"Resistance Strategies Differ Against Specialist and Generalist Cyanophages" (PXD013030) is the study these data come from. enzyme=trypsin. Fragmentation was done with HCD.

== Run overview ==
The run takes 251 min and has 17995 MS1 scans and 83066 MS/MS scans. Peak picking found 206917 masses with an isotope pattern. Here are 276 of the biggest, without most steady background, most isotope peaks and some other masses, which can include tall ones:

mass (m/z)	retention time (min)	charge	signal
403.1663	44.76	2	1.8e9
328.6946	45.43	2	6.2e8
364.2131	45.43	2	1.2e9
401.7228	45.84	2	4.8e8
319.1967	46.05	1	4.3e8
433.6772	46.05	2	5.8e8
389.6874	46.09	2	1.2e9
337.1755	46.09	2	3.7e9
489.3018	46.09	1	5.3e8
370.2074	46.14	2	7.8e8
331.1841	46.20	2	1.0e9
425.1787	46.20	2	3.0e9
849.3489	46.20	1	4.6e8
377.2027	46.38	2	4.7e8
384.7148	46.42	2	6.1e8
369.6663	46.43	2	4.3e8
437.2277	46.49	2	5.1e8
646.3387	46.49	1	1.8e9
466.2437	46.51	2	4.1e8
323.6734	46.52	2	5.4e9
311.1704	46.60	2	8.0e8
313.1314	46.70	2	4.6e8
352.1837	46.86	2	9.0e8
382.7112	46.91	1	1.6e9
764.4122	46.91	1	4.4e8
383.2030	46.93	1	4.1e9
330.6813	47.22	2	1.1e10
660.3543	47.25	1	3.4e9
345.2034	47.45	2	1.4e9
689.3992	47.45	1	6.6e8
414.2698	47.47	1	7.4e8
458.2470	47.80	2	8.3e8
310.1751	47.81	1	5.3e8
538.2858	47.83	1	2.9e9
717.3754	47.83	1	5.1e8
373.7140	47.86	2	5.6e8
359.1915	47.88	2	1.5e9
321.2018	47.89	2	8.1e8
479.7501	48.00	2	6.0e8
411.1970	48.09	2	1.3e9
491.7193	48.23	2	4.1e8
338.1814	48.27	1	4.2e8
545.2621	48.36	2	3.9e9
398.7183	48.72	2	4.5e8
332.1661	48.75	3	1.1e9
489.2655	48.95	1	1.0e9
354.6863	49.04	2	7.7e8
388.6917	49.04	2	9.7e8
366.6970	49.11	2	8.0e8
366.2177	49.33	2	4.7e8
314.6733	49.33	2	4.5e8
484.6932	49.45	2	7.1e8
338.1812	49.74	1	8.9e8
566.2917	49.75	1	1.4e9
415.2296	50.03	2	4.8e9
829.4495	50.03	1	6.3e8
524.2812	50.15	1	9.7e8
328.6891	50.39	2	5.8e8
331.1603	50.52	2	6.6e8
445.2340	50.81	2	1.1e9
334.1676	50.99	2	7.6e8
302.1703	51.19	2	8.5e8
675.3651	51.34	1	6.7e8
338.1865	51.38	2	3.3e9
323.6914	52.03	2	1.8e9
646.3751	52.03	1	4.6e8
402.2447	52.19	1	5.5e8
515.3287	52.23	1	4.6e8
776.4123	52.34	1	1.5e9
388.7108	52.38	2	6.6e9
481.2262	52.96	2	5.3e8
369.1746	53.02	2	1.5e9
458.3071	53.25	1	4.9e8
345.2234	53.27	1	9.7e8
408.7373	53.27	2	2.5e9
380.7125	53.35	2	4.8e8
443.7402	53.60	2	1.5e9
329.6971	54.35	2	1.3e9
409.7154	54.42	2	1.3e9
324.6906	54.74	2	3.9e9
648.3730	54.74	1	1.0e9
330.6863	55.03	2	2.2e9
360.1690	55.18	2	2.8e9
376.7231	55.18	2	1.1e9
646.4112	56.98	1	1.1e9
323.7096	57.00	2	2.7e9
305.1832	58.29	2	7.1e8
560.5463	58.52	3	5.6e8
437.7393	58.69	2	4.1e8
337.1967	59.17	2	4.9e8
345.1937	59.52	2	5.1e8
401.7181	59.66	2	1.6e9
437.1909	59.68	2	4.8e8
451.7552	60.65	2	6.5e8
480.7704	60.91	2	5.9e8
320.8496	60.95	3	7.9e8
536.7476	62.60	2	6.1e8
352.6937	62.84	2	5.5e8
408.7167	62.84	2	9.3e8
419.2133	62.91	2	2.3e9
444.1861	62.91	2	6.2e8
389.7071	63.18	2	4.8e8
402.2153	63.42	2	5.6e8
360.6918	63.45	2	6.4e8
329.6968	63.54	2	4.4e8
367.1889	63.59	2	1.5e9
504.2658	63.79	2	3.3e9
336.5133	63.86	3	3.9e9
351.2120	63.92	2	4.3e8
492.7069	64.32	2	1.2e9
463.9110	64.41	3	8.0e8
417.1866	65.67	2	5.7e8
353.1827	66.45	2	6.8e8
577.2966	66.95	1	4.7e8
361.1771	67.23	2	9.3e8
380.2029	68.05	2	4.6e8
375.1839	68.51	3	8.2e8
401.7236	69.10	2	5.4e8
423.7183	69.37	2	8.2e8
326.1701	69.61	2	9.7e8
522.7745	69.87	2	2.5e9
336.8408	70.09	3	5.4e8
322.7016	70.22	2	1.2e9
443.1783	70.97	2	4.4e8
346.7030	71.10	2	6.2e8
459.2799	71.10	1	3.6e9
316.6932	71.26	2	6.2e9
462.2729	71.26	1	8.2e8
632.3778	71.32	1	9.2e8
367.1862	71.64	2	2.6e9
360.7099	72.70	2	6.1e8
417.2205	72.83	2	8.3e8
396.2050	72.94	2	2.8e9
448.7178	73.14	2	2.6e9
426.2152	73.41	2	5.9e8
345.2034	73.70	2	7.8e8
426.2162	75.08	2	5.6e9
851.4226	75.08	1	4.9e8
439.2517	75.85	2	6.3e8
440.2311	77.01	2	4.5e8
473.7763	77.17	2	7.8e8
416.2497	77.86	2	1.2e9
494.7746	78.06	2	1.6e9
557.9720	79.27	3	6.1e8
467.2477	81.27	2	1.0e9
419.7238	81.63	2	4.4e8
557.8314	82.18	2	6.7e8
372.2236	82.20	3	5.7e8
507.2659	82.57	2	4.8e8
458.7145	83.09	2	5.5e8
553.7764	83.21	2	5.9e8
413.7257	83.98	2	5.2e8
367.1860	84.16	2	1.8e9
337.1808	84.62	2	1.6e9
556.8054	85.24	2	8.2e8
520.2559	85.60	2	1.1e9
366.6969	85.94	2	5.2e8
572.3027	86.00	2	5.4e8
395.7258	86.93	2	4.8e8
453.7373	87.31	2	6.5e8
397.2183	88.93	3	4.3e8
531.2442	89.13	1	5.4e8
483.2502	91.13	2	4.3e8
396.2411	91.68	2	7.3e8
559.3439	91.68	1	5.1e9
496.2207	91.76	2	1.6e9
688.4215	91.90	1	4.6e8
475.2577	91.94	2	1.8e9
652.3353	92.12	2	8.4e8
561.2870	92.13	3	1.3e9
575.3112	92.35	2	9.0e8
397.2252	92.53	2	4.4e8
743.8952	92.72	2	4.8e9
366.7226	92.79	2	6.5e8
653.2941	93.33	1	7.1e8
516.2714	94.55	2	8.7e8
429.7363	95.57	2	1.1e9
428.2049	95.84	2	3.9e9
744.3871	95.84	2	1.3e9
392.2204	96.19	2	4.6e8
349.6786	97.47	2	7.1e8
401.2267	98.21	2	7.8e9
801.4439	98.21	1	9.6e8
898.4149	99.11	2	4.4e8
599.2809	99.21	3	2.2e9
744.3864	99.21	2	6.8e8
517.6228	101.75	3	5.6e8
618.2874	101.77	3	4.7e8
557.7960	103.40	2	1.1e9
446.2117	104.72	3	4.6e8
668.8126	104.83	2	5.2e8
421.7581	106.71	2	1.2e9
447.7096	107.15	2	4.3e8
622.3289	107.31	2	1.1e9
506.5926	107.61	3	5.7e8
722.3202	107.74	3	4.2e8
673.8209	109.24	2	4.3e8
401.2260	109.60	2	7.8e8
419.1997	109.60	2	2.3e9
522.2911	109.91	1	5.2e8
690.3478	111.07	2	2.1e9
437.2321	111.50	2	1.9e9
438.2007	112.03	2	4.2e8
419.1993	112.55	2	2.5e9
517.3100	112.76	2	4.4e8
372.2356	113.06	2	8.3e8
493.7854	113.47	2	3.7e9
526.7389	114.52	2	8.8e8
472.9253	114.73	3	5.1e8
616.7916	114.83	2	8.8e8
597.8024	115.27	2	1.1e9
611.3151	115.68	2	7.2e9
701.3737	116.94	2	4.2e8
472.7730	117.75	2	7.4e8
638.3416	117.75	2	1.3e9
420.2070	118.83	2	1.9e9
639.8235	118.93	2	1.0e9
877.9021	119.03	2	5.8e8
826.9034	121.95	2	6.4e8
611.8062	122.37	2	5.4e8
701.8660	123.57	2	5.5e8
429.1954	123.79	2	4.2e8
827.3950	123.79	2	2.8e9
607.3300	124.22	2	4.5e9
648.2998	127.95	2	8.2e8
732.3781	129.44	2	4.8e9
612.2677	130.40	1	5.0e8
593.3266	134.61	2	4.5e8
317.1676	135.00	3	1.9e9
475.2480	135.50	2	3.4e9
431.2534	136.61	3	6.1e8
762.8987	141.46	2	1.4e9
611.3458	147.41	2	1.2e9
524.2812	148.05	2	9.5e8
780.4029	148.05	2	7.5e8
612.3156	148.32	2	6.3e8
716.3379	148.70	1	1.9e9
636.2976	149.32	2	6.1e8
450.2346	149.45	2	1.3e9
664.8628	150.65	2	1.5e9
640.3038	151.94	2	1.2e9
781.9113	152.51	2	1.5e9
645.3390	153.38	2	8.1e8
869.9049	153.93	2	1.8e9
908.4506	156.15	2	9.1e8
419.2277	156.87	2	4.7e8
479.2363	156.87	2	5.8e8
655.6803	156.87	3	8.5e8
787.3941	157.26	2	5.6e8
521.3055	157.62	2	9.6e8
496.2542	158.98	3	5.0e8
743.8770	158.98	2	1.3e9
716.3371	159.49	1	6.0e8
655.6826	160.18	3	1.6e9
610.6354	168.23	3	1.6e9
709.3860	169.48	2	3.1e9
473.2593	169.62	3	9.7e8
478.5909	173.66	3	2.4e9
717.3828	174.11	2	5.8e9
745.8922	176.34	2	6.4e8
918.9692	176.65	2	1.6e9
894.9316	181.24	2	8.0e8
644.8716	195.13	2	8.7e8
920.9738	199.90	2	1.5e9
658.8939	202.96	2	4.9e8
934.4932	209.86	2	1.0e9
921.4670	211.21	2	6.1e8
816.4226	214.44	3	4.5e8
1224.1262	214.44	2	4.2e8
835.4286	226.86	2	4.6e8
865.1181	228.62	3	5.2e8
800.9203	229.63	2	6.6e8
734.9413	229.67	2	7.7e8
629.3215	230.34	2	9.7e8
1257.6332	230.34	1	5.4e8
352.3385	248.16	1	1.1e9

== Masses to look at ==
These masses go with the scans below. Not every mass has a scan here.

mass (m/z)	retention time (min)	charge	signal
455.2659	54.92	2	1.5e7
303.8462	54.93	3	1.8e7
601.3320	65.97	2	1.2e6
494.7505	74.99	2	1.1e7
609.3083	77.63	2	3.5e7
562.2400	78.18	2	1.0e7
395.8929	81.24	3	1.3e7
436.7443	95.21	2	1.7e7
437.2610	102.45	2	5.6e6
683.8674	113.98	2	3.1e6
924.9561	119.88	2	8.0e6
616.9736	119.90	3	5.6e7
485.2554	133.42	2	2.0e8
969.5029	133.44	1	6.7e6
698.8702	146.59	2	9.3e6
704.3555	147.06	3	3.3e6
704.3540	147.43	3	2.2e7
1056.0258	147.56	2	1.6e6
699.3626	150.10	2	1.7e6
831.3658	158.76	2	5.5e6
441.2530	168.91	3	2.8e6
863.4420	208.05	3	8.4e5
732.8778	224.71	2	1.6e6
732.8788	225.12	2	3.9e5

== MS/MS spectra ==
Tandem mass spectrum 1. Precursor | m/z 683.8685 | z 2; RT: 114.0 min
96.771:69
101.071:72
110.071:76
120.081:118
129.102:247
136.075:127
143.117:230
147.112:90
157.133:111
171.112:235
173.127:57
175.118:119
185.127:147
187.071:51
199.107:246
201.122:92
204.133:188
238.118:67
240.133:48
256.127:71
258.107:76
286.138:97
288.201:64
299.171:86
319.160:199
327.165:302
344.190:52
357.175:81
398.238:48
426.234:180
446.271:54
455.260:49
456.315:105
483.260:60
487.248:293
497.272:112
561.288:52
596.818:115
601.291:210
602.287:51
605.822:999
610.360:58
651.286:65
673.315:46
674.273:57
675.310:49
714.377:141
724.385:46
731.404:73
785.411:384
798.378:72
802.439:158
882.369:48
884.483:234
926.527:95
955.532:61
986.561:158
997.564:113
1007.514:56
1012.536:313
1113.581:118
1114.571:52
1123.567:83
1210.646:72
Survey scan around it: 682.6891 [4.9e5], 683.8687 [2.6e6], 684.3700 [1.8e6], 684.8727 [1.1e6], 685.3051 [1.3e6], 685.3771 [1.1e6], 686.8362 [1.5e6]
ID: GVPTGAVAINPAN(deam)GK
Match probability: 0.99
Next best: nothing close
Ion assignments: {"a(2)+": 129.102, "int(AV-CO)": 143.117, "y(1)+": 147.112, "int(AI-CO)": 157.133, "int(AV)": 171.112, "int(AI)": 185.127, "int(AN(deam))": 187.071, "int(PT)": 199.107, "y(2)+": 204.133, "int(PTG-H2O)": 238.118, "int(PTG)": 256.127, "int(AIN)": 299.171, "y(3)+": 319.160, "int(PTGA)": 327.165, "int(VAIN)": 398.238, "int(PTGAV)": 426.234, "a(6)+": 455.260, "b(6)+": 483.260, "y(5)+": 487.248, "int(PTGAVA)": 497.272, "y(13)-H2O++": 596.818, "y(6)+": 601.291, "y(13)++": 605.822, "y(7)+": 714.377, "y(8)+": 785.411, "y(9)+": 884.483, "y(11)+": 1012.536, "y(12)+": 1113.581, "y(13)+": 1210.646}

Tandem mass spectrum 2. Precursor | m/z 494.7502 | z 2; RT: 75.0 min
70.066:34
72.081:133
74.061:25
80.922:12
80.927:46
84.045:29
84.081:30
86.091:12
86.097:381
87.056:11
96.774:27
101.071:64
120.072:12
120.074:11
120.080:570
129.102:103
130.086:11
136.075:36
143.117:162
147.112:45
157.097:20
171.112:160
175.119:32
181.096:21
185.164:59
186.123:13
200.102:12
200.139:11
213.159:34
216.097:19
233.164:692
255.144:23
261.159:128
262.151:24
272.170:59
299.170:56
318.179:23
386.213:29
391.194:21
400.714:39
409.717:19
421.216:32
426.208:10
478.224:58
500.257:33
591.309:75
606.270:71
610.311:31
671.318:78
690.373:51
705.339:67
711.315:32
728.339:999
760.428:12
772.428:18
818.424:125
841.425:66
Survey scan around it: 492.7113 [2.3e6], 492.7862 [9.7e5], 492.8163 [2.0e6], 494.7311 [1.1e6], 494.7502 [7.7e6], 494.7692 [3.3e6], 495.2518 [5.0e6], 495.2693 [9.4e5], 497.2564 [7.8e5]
ID: FLGGNNNPR
Match probability: 0.99
Next best: nothing close
Ion assignments: {"imm. P": 70.066, "imm. L/I": 86.097, "imm. N": 87.056, "imm. F": 120.080, "int(LG-CO)": 143.117, "int(LG)": 171.112, "y(1)+": 175.119, "a(2)+": 233.164, "y(2)-NH3+": 255.144, "b(2)+": 261.159, "y(2)+": 272.170, "b(3)+": 318.179, "y(3)+": 386.213, "y(8)++": 421.216, "y(4)+": 500.257, "y(6)+": 671.318, "y(7)-NH3+": 711.315, "y(7)+": 728.339, "y(8)+": 841.425}

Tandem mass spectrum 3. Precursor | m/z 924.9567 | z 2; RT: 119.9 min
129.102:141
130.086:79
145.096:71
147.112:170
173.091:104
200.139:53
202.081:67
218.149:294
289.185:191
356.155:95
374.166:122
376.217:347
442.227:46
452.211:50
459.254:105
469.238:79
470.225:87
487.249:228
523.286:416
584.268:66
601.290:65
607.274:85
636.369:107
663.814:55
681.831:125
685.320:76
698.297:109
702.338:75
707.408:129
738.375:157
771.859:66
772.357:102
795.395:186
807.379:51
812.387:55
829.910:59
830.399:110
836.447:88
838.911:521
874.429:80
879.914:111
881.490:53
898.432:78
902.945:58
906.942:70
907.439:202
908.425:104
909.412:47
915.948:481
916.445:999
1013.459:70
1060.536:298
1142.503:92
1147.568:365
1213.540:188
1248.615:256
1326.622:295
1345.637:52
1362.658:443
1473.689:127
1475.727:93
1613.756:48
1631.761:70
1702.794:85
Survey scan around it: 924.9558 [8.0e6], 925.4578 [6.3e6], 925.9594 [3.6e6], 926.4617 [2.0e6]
ID: TASNLNTSHSEAIFSAAK
Match probability: 0.99
Next best: nothing close
Ion assignments: {"y(1)-H2O+": 129.102, "y(1)-NH3+": 130.086, "a(2)+": 145.096, "y(1)+": 147.112, "b(2)+": 173.091, "y(2)-H2O+": 200.139, "int(SN)": 202.081, "y(2)+": 218.149, "y(3)+": 289.185, "b(4)-H2O+": 356.155, "b(4)+": 374.166, "y(4)+": 376.217, "a(5)+": 459.254, "b(5)-H2O+": 469.238, "b(5)-NH3+": 470.225, "b(5)+": 487.249, "y(5)+": 523.286, "b(6)-NH3+": 584.268, "b(6)+": 601.290, "b(12)++": 607.274, "y(6)+": 636.369, "b(13)++": 663.814, "y(13)++": 681.831, "b(7)+": 702.338, "y(7)+": 707.408, "y(14)++": 738.375, "b(15)-H2O++": 771.859, "b(15)-H2O++ M+1": 772.357, "y(15)++": 795.395, "b(16)-H2O++": 807.379, "y(16)-H2O++": 829.910, "y(16)-NH3++": 830.399, "y(8)+": 836.447, "y(16)++": 838.911, "y(17)++": 874.429, "b(9)-H2O+": 908.425, "parent-H2O++": 915.948, "parent-NH3++": 916.445, "b(10)+": 1013.459, "y(10)+": 1060.536, "b(11)+": 1142.503, "y(11)+": 1147.568, "b(12)+": 1213.540, "y(12)+": 1248.615, "b(13)+": 1326.622, "y(13)-NH3+": 1345.637, "y(13)+": 1362.658, "b(14)+": 1473.689, "b(16)-H2O+": 1613.756, "b(16)+": 1631.761, "b(17)+": 1702.794}

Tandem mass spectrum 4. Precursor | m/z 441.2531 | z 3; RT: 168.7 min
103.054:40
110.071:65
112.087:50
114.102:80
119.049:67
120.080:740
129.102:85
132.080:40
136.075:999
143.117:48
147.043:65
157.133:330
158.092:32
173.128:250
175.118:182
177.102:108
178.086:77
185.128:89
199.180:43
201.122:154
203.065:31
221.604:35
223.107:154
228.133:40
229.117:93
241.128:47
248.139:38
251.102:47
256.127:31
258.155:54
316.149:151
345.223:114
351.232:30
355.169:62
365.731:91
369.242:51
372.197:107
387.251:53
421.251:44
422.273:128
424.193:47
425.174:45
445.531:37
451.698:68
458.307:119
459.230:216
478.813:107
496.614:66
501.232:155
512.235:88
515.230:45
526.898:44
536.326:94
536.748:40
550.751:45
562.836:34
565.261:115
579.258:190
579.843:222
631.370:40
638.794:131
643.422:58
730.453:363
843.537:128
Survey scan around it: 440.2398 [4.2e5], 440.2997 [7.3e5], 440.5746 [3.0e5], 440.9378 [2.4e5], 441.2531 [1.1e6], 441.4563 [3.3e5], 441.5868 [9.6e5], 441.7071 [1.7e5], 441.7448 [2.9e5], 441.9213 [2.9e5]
ID: YSDLISKLGIRG
Match probability: 0.98
Next best: nothing close
Ion assignments: {"imm. R-NH3": 112.087, "imm. Y": 136.075, "a(2)+": 223.107, "b(2)+": 251.102, "int(SDL)": 316.149, "y(3)+": 345.223, "y(7)++": 365.731, "y(8)++": 422.273, "y(9)++": 478.813, "y(10)++": 536.326, "y(11)++": 579.843, "y(6)+": 643.422, "y(7)+": 730.453, "y(8)+": 843.537}

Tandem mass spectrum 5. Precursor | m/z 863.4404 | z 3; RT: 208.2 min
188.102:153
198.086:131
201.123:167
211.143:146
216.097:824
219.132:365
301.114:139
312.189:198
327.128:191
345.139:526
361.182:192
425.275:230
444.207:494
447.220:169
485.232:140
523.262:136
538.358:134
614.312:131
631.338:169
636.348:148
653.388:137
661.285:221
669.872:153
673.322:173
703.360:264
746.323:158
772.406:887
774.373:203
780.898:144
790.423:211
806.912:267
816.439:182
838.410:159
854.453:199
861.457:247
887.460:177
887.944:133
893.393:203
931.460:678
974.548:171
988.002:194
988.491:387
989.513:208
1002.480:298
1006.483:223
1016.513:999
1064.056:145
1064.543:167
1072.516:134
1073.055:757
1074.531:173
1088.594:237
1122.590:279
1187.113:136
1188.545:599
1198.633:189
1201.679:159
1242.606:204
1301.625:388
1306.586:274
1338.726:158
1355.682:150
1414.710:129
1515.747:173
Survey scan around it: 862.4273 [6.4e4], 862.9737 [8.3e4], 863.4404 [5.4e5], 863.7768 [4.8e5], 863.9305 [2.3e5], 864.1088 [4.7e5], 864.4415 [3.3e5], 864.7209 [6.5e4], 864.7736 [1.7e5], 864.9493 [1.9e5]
ID: no reliable match

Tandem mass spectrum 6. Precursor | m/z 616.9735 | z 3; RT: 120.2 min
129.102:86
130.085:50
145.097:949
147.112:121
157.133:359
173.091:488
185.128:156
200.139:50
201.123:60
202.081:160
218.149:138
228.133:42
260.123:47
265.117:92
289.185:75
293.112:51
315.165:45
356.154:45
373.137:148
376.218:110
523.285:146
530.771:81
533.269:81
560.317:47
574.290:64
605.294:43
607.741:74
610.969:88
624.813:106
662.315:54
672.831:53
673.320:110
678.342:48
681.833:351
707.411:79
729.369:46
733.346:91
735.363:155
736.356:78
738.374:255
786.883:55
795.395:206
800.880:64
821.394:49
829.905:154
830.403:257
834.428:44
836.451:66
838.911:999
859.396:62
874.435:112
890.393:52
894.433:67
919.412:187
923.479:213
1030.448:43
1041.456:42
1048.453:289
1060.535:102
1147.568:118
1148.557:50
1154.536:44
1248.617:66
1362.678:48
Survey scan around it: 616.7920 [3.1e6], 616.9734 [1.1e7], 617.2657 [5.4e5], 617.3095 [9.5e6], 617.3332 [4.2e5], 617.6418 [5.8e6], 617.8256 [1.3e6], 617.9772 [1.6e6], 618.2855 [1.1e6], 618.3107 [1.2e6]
The same neutral mass as scan 3, in a different charge state and at about the same time. Shared peaks include scan 3's y(10)+, y(11)+, y(12)+, y(13)++, y(14)++, y(15)++, y(16)++ and y(17)++.
ID: TASNLNTSHSEAIFSAAK
Match probability: 0.99
Next best: nothing close
Ion assignments: {"y(1)-H2O+": 129.102, "y(1)-NH3+": 130.085, "y(3)++": 145.097, "y(1)+": 147.112, "int(AI-CO)": 157.133, "b(2)+": 173.091, "int(AI)": 185.128, "y(2)-H2O+": 200.139, "y(2)-NH3+": 201.123, "int(SN)": 202.081, "y(2)+": 218.149, "int(NL)": 228.133, "b(3)+": 260.123, "y(3)+": 289.185, "int(SNL)": 315.165, "b(4)-H2O+": 356.154, "y(4)+": 376.218, "y(5)+": 523.285, "y(10)++": 530.771, "y(11)++": 574.290, "parent-H2O+++": 610.969, "y(12)++": 624.813, "y(13)-H2O++": 672.831, "y(13)-NH3++": 673.320, "y(13)++": 681.833, "y(7)+": 707.411, "y(14)-H2O++": 729.369, "y(14)++": 738.374, "y(15)-NH3++": 786.883, "y(15)++": 795.395, "y(16)-H2O++": 829.905, "y(16)-NH3++": 830.403, "y(8)+": 836.451, "y(16)++": 838.911, "y(17)++": 874.435, "y(9)+": 923.479, "y(10)+": 1060.535, "y(11)+": 1147.568, "y(12)+": 1248.617}

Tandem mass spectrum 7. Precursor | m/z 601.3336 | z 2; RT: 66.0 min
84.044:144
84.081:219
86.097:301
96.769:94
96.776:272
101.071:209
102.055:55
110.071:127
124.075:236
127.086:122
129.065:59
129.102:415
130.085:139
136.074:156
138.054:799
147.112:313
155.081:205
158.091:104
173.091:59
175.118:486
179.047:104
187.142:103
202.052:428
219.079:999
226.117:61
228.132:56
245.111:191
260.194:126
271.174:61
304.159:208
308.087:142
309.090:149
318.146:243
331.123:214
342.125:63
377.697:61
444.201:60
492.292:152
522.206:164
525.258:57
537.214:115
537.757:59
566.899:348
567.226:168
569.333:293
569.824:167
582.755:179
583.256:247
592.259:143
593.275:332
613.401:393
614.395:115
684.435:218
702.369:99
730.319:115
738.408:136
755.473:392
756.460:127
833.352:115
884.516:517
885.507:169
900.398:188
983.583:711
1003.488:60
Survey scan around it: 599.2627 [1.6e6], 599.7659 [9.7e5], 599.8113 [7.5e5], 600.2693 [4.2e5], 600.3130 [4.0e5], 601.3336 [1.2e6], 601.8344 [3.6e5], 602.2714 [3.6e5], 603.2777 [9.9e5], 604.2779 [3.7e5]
ID: AM(ox)VEAAPK(cam)AIK
Match probability: 0.70
Next best: nothing close
Ion assignments: {"imm. E-H2O": 84.044, "imm. K-NH3": 84.081, "imm. L/I": 86.097, "imm. E": 102.055, "y(1)-H2O+": 129.102, "y(1)-NH3+": 130.085, "y(1)+": 147.112, "b(2)-CH4SO+": 155.081, "b(2)+": 219.079, "y(2)+": 260.194, "b(3)+": 318.146, "y(9)++": 492.292, "parent-CH4SO++": 569.333, "y(5)+": 613.401, "y(6)+": 684.435, "y(7)+": 755.473, "y(8)+": 884.516, "y(9)+": 983.583}

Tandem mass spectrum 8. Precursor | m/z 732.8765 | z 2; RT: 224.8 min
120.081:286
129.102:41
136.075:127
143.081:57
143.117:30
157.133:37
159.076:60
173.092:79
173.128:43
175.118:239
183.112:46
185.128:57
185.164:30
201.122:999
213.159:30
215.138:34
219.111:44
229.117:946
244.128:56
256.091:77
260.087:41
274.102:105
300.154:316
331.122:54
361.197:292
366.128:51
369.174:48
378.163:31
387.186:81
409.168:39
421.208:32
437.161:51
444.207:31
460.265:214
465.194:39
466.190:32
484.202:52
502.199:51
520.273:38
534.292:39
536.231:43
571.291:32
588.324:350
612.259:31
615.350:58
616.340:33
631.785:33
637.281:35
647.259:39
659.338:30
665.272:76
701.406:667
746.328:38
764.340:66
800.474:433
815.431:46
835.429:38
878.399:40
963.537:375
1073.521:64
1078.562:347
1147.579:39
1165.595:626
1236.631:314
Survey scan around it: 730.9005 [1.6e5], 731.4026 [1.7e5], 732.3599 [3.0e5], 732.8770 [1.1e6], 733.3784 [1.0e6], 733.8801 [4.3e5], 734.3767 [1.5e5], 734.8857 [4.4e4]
ID: DLASDYVLQVWR
Match probability: 0.99
Next best: nothing close
Ion assignments: {"imm. Y": 136.075, "int(LA-CO)": 157.133, "int(AS)": 159.076, "y(1)+": 175.118, "int(LA)": 185.128, "int(VL-CO)": 185.164, "a(2)+": 201.122, "int(VL)": 213.159, "b(2)+": 229.117, "int(ASD-H2O)": 256.091, "int(ASD)": 274.102, "b(3)+": 300.154, "y(2)+": 361.197, "int(SDY)": 366.128, "b(4)-H2O+": 369.174, "int(DYV)": 378.163, "b(4)+": 387.186, "y(3)+": 460.265, "int(SDYV)": 465.194, "b(5)-H2O+": 484.202, "y(4)-NH3+": 571.291, "y(4)+": 588.324, "a(6)+": 637.281, "b(6)-H2O+": 647.259, "b(6)+": 665.272, "y(5)+": 701.406, "b(7)-H2O+": 746.328, "b(7)+": 764.340, "y(6)+": 800.474, "y(7)+": 963.537, "y(8)+": 1078.562, "y(9)-H2O+": 1147.579, "y(9)+": 1165.595, "y(10)+": 1236.631}

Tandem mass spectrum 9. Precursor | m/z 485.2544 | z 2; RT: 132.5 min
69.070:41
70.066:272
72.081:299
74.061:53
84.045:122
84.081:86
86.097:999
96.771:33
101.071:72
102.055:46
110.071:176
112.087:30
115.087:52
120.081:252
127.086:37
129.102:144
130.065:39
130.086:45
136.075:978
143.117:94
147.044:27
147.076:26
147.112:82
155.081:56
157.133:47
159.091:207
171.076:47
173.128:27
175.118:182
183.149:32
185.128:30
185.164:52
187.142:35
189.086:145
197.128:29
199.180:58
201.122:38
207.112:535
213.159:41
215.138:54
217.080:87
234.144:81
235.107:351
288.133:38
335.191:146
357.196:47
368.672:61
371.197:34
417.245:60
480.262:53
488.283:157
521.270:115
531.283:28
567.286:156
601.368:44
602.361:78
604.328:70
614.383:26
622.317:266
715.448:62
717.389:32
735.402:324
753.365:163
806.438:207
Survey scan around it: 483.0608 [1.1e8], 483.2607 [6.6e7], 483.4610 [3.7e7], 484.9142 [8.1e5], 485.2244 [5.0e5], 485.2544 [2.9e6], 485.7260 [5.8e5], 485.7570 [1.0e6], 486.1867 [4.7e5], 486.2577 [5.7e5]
ID: YAITWTSK
Match probability: 0.99
Next best: nothing close
Ion assignments: {"imm. T": 74.061, "imm. K-NH3": 84.081, "imm. L/I": 86.097, "y(1)-H2O+": 129.102, "y(1)-NH3+": 130.086, "imm. Y": 136.075, "y(1)+": 147.112, "int(AI-CO)": 157.133, "imm. W": 159.091, "int(TS-H2O)": 171.076, "int(AI)": 185.128, "int(IT-CO)": 187.142, "int(TS)": 189.086, "int(IT-H2O)": 197.128, "a(2)+": 207.112, "int(IT)": 215.138, "y(2)+": 234.144, "b(2)+": 235.107, "int(TW)": 288.133, "y(3)+": 335.191, "y(4)+": 521.270, "y(5)+": 622.317, "y(6)-H2O+": 717.389, "y(6)+": 735.402, "y(7)+": 806.438}

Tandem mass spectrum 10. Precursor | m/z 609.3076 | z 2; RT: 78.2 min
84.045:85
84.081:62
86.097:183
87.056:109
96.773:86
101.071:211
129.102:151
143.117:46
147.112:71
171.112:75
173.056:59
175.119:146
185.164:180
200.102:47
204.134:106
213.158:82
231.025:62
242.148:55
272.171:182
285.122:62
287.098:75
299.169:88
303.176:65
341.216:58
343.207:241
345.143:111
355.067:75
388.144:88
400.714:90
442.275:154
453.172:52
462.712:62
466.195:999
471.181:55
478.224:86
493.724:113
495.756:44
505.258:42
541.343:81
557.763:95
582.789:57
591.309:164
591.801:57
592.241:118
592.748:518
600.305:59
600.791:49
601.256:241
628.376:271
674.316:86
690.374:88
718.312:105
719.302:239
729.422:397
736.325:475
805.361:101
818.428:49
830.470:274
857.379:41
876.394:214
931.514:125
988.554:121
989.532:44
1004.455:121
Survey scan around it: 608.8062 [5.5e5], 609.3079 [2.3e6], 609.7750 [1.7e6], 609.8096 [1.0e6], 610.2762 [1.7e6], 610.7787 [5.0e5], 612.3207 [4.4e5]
ID: VLQAMNQEQR selected as M+1
Match probability: 0.90
Next best: nothing close
Ion assignments: {"imm. E-H2O": 84.045, "imm. L/I": 86.097, "imm. N": 87.056, "imm. Q": 101.071, "y(1)+": 175.119, "a(2)+": 185.164, "b(2)+": 213.158, "y(2)+": 303.176, "b(3)+": 341.216, "y(8)-H2O++": 493.724, "y(5)+": 674.316, "y(6)+": 805.361, "y(7)+": 876.394, "y(8)+": 1004.455}

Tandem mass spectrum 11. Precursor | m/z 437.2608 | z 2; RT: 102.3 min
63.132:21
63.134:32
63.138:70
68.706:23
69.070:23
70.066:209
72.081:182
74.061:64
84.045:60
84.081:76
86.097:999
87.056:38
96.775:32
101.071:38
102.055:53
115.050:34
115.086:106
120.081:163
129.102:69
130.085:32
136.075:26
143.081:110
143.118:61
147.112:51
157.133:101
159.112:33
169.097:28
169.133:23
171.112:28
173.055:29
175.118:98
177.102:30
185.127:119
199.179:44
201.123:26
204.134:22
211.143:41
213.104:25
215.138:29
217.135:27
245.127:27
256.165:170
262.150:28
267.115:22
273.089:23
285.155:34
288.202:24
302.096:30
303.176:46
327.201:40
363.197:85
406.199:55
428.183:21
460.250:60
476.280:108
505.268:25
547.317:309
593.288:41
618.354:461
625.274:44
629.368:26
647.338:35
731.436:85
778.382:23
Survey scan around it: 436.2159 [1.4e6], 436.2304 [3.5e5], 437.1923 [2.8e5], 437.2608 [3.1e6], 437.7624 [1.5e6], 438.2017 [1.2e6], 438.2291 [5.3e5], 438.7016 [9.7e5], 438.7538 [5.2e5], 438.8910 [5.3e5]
ID: AAIAALTSR
Match probability: 0.99
Next best: nothing close
Ion assignments: {"imm. T": 74.061, "imm. L/I": 86.097, "a(2)+": 115.086, "b(2)+": 143.081, "int(AI-CO)": 157.133, "y(1)+": 175.118, "int(AI)": 185.127, "int(LT)": 215.138, "b(3)+": 256.165, "y(2)+": 262.150, "b(4)+": 327.201, "y(3)+": 363.197, "y(4)+": 476.280, "y(5)+": 547.317, "y(6)+": 618.354, "y(7)+": 731.436}

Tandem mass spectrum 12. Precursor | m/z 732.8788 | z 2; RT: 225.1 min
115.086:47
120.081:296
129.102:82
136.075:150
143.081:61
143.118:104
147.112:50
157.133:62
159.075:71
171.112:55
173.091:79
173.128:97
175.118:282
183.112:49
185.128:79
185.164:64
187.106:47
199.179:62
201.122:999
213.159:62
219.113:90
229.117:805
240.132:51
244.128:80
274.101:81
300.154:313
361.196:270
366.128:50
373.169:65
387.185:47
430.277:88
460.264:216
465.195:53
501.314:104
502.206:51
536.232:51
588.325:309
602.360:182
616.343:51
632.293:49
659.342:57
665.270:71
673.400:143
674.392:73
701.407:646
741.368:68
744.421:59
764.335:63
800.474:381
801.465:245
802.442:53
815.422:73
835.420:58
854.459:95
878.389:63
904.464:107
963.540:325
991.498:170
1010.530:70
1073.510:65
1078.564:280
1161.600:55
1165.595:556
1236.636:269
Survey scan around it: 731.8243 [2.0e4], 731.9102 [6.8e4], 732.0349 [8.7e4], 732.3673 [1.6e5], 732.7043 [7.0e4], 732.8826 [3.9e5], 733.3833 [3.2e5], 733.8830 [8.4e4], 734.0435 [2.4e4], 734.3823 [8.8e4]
The same precursor as scan 8 and at about the same time. Recurring here: scan 8's y(3)+, y(4)+, y(5)+, y(6)+, y(7)+, y(8)+, y(9)+ and y(10)+.
ID: DLASDYVLQVWR
Match probability: 0.99
Next best: nothing close
Ion assignments: {"imm. Y": 136.075, "int(LA-CO)": 157.133, "int(AS)": 159.075, "y(1)+": 175.118, "int(LA)": 185.128, "int(VL-CO)": 185.164, "a(2)+": 201.122, "int(VL)": 213.159, "b(2)+": 229.117, "int(ASD)": 274.101, "b(3)+": 300.154, "y(2)+": 361.196, "int(SDY)": 366.128, "b(4)+": 387.185, "y(3)+": 460.264, "int(SDYV)": 465.195, "b(5)+": 502.206, "y(4)+": 588.325, "b(6)+": 665.270, "y(5)+": 701.407, "b(7)+": 764.335, "y(6)+": 800.474, "y(7)+": 963.540, "y(8)+": 1078.564, "y(9)+": 1165.595, "y(10)+": 1236.636}

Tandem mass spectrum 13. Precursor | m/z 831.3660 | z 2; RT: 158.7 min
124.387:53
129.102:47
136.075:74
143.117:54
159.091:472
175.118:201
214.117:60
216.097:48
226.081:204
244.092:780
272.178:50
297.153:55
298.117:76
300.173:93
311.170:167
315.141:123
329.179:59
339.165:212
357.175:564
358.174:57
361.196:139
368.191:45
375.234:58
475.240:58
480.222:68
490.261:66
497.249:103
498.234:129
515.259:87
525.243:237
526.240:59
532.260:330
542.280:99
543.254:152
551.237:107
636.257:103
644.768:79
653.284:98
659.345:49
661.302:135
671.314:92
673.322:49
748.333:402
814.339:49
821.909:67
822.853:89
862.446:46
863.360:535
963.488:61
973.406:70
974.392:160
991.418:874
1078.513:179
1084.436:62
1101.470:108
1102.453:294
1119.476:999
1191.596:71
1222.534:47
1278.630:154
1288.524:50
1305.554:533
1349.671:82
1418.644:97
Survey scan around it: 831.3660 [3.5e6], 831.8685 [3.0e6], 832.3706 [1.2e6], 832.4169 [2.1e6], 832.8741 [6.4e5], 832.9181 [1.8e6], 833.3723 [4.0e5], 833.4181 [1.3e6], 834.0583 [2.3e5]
ID: unassigned

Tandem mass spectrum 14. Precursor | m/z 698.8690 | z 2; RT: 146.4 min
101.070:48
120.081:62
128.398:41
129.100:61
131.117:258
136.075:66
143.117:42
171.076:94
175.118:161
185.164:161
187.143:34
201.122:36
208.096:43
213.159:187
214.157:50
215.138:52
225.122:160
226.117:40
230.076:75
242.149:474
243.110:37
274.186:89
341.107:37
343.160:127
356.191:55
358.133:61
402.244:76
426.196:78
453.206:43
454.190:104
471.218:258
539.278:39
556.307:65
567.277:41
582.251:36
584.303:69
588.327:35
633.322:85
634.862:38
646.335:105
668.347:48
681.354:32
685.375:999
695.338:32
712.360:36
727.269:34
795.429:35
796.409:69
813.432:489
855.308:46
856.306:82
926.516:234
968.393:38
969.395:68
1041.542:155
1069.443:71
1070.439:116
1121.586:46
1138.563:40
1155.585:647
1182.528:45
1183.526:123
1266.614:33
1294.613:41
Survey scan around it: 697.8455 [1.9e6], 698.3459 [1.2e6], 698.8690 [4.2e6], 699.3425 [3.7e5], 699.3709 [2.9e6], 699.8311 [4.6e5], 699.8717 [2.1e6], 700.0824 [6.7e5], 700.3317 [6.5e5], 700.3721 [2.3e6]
ID: IQNDIQPWQVR
Match probability: 0.50
Next best: LQNDIQPWQVR 0.50
Ion assignments (top candidate): {"imm. Q": 101.070, "y(1)+": 175.118, "a(2)+": 214.157, "b(2)-NH3+": 225.122, "int(QP)": 226.117, "int(ND)": 230.076, "b(2)+": 242.149, "y(2)+": 274.186, "int(NDI)": 343.160, "b(3)+": 356.191, "int(QND)": 358.133, "y(3)+": 402.244, "b(4)-H2O+": 453.206, "b(4)-NH3+": 454.190, "b(4)+": 471.218, "a(5)+": 556.307, "b(5)-NH3+": 567.277, "b(5)+": 584.303, "y(4)+": 588.327, "y(10)-H2O++": 633.322, "y(5)-NH3+": 668.347, "y(5)+": 685.375, "b(6)-NH3+": 695.338, "b(6)+": 712.360, "y(6)-NH3+": 796.409, "y(6)+": 813.432, "y(7)+": 926.516, "y(8)+": 1041.542, "y(9)-NH3+": 1138.563, "y(9)+": 1155.585, "y(10)-NH3+": 1266.614}

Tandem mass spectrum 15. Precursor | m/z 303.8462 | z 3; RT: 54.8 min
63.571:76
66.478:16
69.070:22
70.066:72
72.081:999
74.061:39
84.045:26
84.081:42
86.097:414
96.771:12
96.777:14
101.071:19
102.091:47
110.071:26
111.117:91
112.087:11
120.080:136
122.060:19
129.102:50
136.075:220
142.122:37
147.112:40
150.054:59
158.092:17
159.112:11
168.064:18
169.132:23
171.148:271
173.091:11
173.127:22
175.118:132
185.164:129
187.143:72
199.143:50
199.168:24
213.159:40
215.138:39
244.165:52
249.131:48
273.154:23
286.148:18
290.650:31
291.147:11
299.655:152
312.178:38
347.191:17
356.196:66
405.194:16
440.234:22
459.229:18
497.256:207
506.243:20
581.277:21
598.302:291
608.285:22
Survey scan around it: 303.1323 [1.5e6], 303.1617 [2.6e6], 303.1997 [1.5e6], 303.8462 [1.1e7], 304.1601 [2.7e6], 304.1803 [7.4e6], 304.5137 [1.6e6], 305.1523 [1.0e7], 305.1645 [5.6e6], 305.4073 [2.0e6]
ID: VVLTGQHR
Match probability: 0.99
Next best: nothing close
Ion assignments: {"imm. V": 72.081, "imm. T": 74.061, "imm. Q-NH3": 84.045, "imm. L/I": 86.097, "imm. Q": 101.071, "imm. H": 110.071, "imm. R-NH3": 112.087, "y(1)-NH3+": 158.092, "a(2)+": 171.148, "y(1)+": 175.118, "int(VL-CO)": 185.164, "int(LT-CO)": 187.143, "b(2)+": 199.143, "int(VL)": 213.159, "int(LT)": 215.138, "y(4)++": 249.131, "y(5)-H2O++": 290.650, "y(5)++": 299.655, "y(2)+": 312.178, "y(6)-H2O++": 347.191, "y(6)++": 356.196, "y(3)+": 440.234, "y(4)+": 497.256, "y(5)-NH3+": 581.277, "y(5)+": 598.302}

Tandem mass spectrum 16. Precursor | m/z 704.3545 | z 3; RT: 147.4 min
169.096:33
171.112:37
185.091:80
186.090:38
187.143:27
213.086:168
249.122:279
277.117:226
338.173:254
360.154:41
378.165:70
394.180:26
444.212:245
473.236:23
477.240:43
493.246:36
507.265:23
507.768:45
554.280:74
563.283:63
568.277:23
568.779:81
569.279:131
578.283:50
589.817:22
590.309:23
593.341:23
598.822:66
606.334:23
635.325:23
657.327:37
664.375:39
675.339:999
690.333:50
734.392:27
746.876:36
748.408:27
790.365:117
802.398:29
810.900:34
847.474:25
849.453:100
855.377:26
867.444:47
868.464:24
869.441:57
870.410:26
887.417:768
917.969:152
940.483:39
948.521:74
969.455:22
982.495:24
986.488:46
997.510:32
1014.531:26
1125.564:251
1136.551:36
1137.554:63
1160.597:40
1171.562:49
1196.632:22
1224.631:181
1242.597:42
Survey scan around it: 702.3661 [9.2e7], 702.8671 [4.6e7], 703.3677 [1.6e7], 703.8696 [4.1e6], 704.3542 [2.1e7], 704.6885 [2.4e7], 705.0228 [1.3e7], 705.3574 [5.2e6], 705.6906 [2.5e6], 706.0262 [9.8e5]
ID: FETLQLHAGQVADPVTNS(fo)R
Match probability: 0.30
Next best: FETLQLHAGQVADPVT(fo)NSR 0.20
Ion assignments (top candidate): {"int(VA)": 171.112, "int(DP-CO)": 185.091, "int(DP)": 213.086, "a(2)+": 249.122, "b(2)+": 277.117, "b(3)-H2O+": 360.154, "b(3)+": 378.165, "int(HAGQ)": 394.180, "y(8)++": 444.212, "b(4)-H2O+": 473.236, "b(10)-H2O++": 554.280, "b(10)++": 563.283, "y(13)++": 690.333, "y(14)++": 746.876, "y(15)-NH3++": 802.398, "y(15)++": 810.900, "y(16)++": 867.444, "b(7)+": 869.441, "y(8)+": 887.417, "y(17)++": 917.969, "b(8)+": 940.483, "y(9)-NH3+": 969.455, "y(18)++": 982.495, "y(9)+": 986.488, "b(9)+": 997.510, "b(10)+": 1125.564, "y(11)+": 1171.562, "a(11)+": 1196.632, "b(11)+": 1224.631, "y(12)+": 1242.597}

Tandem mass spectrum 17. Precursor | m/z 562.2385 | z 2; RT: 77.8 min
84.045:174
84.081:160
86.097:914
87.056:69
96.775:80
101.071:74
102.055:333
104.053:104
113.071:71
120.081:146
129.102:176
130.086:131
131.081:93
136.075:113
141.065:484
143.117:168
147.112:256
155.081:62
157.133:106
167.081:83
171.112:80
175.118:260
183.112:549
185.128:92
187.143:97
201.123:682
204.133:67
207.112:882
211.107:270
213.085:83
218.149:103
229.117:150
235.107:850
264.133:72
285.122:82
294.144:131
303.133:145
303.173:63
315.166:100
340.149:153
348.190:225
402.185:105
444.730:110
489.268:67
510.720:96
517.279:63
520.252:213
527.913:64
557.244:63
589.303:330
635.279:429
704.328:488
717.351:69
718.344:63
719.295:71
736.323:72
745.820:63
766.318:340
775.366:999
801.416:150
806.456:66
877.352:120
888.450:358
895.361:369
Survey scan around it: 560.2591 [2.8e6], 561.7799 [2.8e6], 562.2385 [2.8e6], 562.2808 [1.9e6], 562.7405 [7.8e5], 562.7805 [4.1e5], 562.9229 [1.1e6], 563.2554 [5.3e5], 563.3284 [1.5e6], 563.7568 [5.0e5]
ID: EVEMDC(cam)NVK
Match probability: 0.99
Next best: nothing close
Ion assignments: {"imm. E-H2O": 84.045, "imm. K-NH3": 84.081, "imm. N": 87.056, "a(1)+": 102.055, "imm. M": 104.053, "y(1)-H2O+": 129.102, "y(1)-NH3+": 130.086, "y(1)+": 147.112, "a(2)+": 201.123, "b(2)-H2O+": 211.107, "b(2)+": 229.117, "b(3)-H2O+": 340.149, "y(4)+": 520.252, "y(5)+": 635.279, "y(6)+": 766.318, "y(7)-H2O+": 877.352, "y(7)+": 895.361}

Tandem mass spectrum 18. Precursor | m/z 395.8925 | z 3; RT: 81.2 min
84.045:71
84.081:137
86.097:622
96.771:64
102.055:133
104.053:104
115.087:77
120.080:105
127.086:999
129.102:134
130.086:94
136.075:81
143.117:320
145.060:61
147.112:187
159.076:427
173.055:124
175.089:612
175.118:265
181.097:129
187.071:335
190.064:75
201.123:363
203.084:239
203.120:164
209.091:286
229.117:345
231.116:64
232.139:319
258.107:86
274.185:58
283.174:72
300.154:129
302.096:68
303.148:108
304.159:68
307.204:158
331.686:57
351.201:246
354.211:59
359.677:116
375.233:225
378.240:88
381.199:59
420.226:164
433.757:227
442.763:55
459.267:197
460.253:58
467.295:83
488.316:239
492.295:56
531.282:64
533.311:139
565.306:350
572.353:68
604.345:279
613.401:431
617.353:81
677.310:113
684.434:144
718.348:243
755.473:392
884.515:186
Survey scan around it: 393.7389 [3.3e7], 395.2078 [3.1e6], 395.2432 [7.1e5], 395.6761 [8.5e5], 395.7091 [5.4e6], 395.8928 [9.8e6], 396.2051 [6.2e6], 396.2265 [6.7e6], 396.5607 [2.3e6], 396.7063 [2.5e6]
ID: AMVEAAPK(cam)AIK
Match probability: 0.70
Next best: nothing close
Ion assignments: {"imm. E-H2O": 84.045, "imm. K-NH3": 84.081, "imm. L/I": 86.097, "imm. E": 102.055, "imm. M": 104.053, "y(1)-H2O+": 129.102, "y(1)-NH3+": 130.086, "y(1)+": 147.112, "a(2)+": 175.089, "b(2)+": 203.084, "int(VEA)": 300.154, "y(5)++": 307.204, "int(APK(cam))": 354.211, "y(7)++": 378.240, "y(8)-H2O++": 433.757, "y(8)++": 442.763, "int(PK(cam)AI)": 467.295, "y(9)++": 492.295, "y(5)+": 613.401, "y(6)+": 684.434, "y(7)+": 755.473, "y(8)+": 884.515}

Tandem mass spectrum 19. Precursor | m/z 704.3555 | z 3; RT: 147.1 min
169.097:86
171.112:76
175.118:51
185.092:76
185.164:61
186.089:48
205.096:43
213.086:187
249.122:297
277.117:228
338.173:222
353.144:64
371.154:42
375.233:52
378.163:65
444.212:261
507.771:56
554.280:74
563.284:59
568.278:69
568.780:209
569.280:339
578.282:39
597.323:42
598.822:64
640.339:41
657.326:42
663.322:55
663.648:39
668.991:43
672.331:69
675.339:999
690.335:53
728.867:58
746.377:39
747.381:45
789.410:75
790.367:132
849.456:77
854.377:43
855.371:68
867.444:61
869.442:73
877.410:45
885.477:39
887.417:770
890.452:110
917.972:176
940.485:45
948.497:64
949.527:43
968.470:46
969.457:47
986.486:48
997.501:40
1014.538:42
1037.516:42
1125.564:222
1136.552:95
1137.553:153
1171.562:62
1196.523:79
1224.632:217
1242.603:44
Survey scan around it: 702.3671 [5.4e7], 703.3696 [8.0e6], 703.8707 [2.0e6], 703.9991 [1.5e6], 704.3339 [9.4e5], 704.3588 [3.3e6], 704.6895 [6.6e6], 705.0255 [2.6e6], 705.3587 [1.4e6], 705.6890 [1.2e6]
ID: FETLQLHAGQVADPVTNS(fo)R
Match probability: 0.55
Next best: FETLQLHAGQVADPVT(fo)NSR 0.35
Ion assignments (top candidate): {"int(VA)": 171.112, "y(1)+": 175.118, "int(DP-CO)": 185.092, "int(DP)": 213.086, "a(2)+": 249.122, "b(2)+": 277.117, "b(3)+": 378.163, "y(8)++": 444.212, "b(10)-H2O++": 554.280, "b(10)++": 563.284, "y(13)++": 690.335, "y(16)++": 867.444, "b(7)+": 869.442, "y(8)+": 887.417, "y(17)++": 917.972, "b(8)+": 940.485, "y(9)-H2O+": 968.470, "y(9)-NH3+": 969.457, "y(9)+": 986.486, "b(9)+": 997.501, "b(10)+": 1125.564, "y(11)+": 1171.562, "b(11)+": 1224.632, "y(12)+": 1242.603}

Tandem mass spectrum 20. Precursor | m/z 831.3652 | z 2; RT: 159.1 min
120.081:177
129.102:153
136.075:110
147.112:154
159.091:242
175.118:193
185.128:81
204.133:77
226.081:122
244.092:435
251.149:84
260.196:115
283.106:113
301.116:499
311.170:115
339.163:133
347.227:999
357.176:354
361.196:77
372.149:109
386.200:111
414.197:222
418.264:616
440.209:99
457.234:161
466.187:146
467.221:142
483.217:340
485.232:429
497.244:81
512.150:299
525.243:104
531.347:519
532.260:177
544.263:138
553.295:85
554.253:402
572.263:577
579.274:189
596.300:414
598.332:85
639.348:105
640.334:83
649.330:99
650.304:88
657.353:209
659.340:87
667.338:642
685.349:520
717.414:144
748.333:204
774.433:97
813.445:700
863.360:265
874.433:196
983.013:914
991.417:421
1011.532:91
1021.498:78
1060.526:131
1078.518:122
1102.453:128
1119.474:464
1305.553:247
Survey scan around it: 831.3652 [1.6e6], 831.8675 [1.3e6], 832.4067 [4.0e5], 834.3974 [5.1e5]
ID: none found

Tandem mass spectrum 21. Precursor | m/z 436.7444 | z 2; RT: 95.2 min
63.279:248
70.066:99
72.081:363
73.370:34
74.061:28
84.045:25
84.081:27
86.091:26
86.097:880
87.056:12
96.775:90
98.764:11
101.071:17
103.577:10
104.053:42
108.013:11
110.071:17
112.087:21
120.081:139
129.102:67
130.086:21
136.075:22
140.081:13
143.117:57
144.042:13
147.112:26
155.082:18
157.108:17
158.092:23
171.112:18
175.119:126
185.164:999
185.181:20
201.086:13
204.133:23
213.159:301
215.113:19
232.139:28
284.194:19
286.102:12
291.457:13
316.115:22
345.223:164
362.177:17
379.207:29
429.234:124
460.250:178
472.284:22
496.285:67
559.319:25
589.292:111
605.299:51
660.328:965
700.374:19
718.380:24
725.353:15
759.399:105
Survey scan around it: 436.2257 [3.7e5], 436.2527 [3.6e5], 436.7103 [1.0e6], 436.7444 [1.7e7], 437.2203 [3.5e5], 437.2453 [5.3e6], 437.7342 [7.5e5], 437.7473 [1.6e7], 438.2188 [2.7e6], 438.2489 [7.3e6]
ID: LVAEDLGR
Match probability: 0.99
Next best: nothing close
Ion assignments: {"imm. V": 72.081, "imm. E-H2O": 84.045, "imm. L/I": 86.097, "imm. R-NH3": 112.087, "int(VA-CO)": 143.117, "y(1)-H2O+": 157.108, "y(1)-NH3+": 158.092, "int(VA)": 171.112, "y(1)+": 175.119, "a(2)+": 185.164, "int(AE)": 201.086, "b(2)+": 213.159, "y(2)-NH3+": 215.113, "y(2)+": 232.139, "b(3)+": 284.194, "int(AED)": 316.115, "y(3)+": 345.223, "y(4)+": 460.250, "y(5)+": 589.292, "y(6)+": 660.328, "y(7)+": 759.399}

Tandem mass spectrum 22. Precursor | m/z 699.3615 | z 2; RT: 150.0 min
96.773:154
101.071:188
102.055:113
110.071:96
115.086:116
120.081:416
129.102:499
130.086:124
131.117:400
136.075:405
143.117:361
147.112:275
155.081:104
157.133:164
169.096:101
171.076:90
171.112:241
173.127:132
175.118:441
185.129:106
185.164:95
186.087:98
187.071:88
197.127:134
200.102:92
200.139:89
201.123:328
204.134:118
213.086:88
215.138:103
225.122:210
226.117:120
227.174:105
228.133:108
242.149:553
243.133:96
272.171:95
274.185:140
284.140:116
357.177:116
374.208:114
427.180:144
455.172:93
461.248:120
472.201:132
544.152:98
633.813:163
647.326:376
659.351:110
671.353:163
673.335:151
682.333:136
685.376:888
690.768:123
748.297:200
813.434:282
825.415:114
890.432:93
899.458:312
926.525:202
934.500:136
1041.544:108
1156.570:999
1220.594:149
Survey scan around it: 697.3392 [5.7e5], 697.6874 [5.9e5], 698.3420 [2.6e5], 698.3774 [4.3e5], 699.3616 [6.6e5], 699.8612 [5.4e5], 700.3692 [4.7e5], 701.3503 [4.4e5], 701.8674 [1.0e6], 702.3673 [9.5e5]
ID: IQN(deam)DIQPWQVR
Match probability: 0.50
Next best: LQN(deam)DIQPWQVR 0.50
Ion assignments (top candidate): {"imm. Q": 101.071, "y(1)+": 175.118, "b(2)-NH3+": 225.122, "b(2)+": 242.149, "y(2)+": 274.185, "b(3)+": 357.177, "b(4)-NH3+": 455.172, "b(4)+": 472.201, "y(10)-H2O++": 633.813, "y(5)+": 685.376, "y(6)+": 813.434, "y(7)+": 926.525, "y(8)+": 1041.544, "y(9)+": 1156.570}

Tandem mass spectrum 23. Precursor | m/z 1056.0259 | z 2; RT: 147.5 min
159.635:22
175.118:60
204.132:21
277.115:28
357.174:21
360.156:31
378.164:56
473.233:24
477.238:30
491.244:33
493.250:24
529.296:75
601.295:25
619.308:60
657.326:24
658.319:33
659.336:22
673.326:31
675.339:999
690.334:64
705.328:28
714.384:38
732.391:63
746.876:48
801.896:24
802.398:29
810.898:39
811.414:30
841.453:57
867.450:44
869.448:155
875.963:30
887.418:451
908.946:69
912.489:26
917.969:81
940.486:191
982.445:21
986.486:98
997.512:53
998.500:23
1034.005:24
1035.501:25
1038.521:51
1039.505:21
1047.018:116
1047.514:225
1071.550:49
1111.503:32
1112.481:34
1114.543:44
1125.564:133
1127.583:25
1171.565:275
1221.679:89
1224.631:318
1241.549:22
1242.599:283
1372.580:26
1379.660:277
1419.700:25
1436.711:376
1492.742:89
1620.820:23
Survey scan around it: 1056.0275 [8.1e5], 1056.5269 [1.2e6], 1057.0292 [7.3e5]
ID: FETLQLHAGQVADPVTNS(fo)R
Match probability: 0.40
Next best: FETLQLHAGQVADPVT(fo)NSR 0.25
Ion assignments (top candidate): {"y(1)+": 175.118, "b(2)+": 277.115, "b(3)-H2O+": 360.156, "b(3)+": 378.164, "b(4)-H2O+": 473.233, "b(4)+": 491.244, "b(5)-H2O+": 601.295, "b(5)+": 619.308, "y(13)++": 690.334, "b(6)-H2O+": 714.384, "b(6)+": 732.391, "y(14)++": 746.876, "y(15)-H2O++": 801.896, "y(15)-NH3++": 802.398, "y(15)++": 810.898, "a(7)+": 841.453, "y(16)++": 867.450, "b(7)+": 869.448, "y(8)+": 887.418, "a(8)+": 912.489, "y(17)++": 917.969, "b(8)+": 940.486, "y(9)+": 986.486, "b(9)+": 997.512, "parent-H2O++": 1047.018, "parent-NH3++": 1047.514, "y(10)+": 1114.543, "b(10)+": 1125.564, "y(11)+": 1171.565, "b(11)+": 1224.631, "y(12)+": 1242.599, "y(13)+": 1379.660, "y(14)+": 1492.742}

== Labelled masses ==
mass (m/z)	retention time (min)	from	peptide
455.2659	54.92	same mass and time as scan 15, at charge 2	VVLTGQHR
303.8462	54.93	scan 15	VVLTGQHR
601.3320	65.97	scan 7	AM(ox)VEAAPK(cam)AIK (uncertain)
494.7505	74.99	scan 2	FLGGNNNPR
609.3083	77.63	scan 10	VLQAMNQEQR selected as M+1
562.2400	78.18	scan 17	EVEMDC(cam)NVK
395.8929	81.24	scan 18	AMVEAAPK(cam)AIK (uncertain)
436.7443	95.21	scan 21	LVAEDLGR
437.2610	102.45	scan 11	AAIAALTSR
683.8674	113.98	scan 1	GVPTGAVAINPAN(deam)GK
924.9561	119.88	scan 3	TASNLNTSHSEAIFSAAK
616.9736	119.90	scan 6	TASNLNTSHSEAIFSAAK
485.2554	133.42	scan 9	YAITWTSK
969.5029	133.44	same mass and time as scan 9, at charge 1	YAITWTSK
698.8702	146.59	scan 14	IQNDIQPWQVR (I or L uncertain)
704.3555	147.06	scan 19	FETLQLHAGQVADPVTNS(fo)R (site uncertain)
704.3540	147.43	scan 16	FETLQLHAGQVADPVTNS(fo)R (only a guess)
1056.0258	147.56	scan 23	FETLQLHAGQVADPVTNS(fo)R (only a guess)
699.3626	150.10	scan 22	IQN(deam)DIQPWQVR (I or L uncertain)
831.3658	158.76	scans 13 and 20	no label
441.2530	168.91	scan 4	YSDLISKLGIRG
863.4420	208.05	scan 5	no label
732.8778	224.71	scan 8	DLASDYVLQVWR
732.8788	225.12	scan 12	DLASDYVLQVWR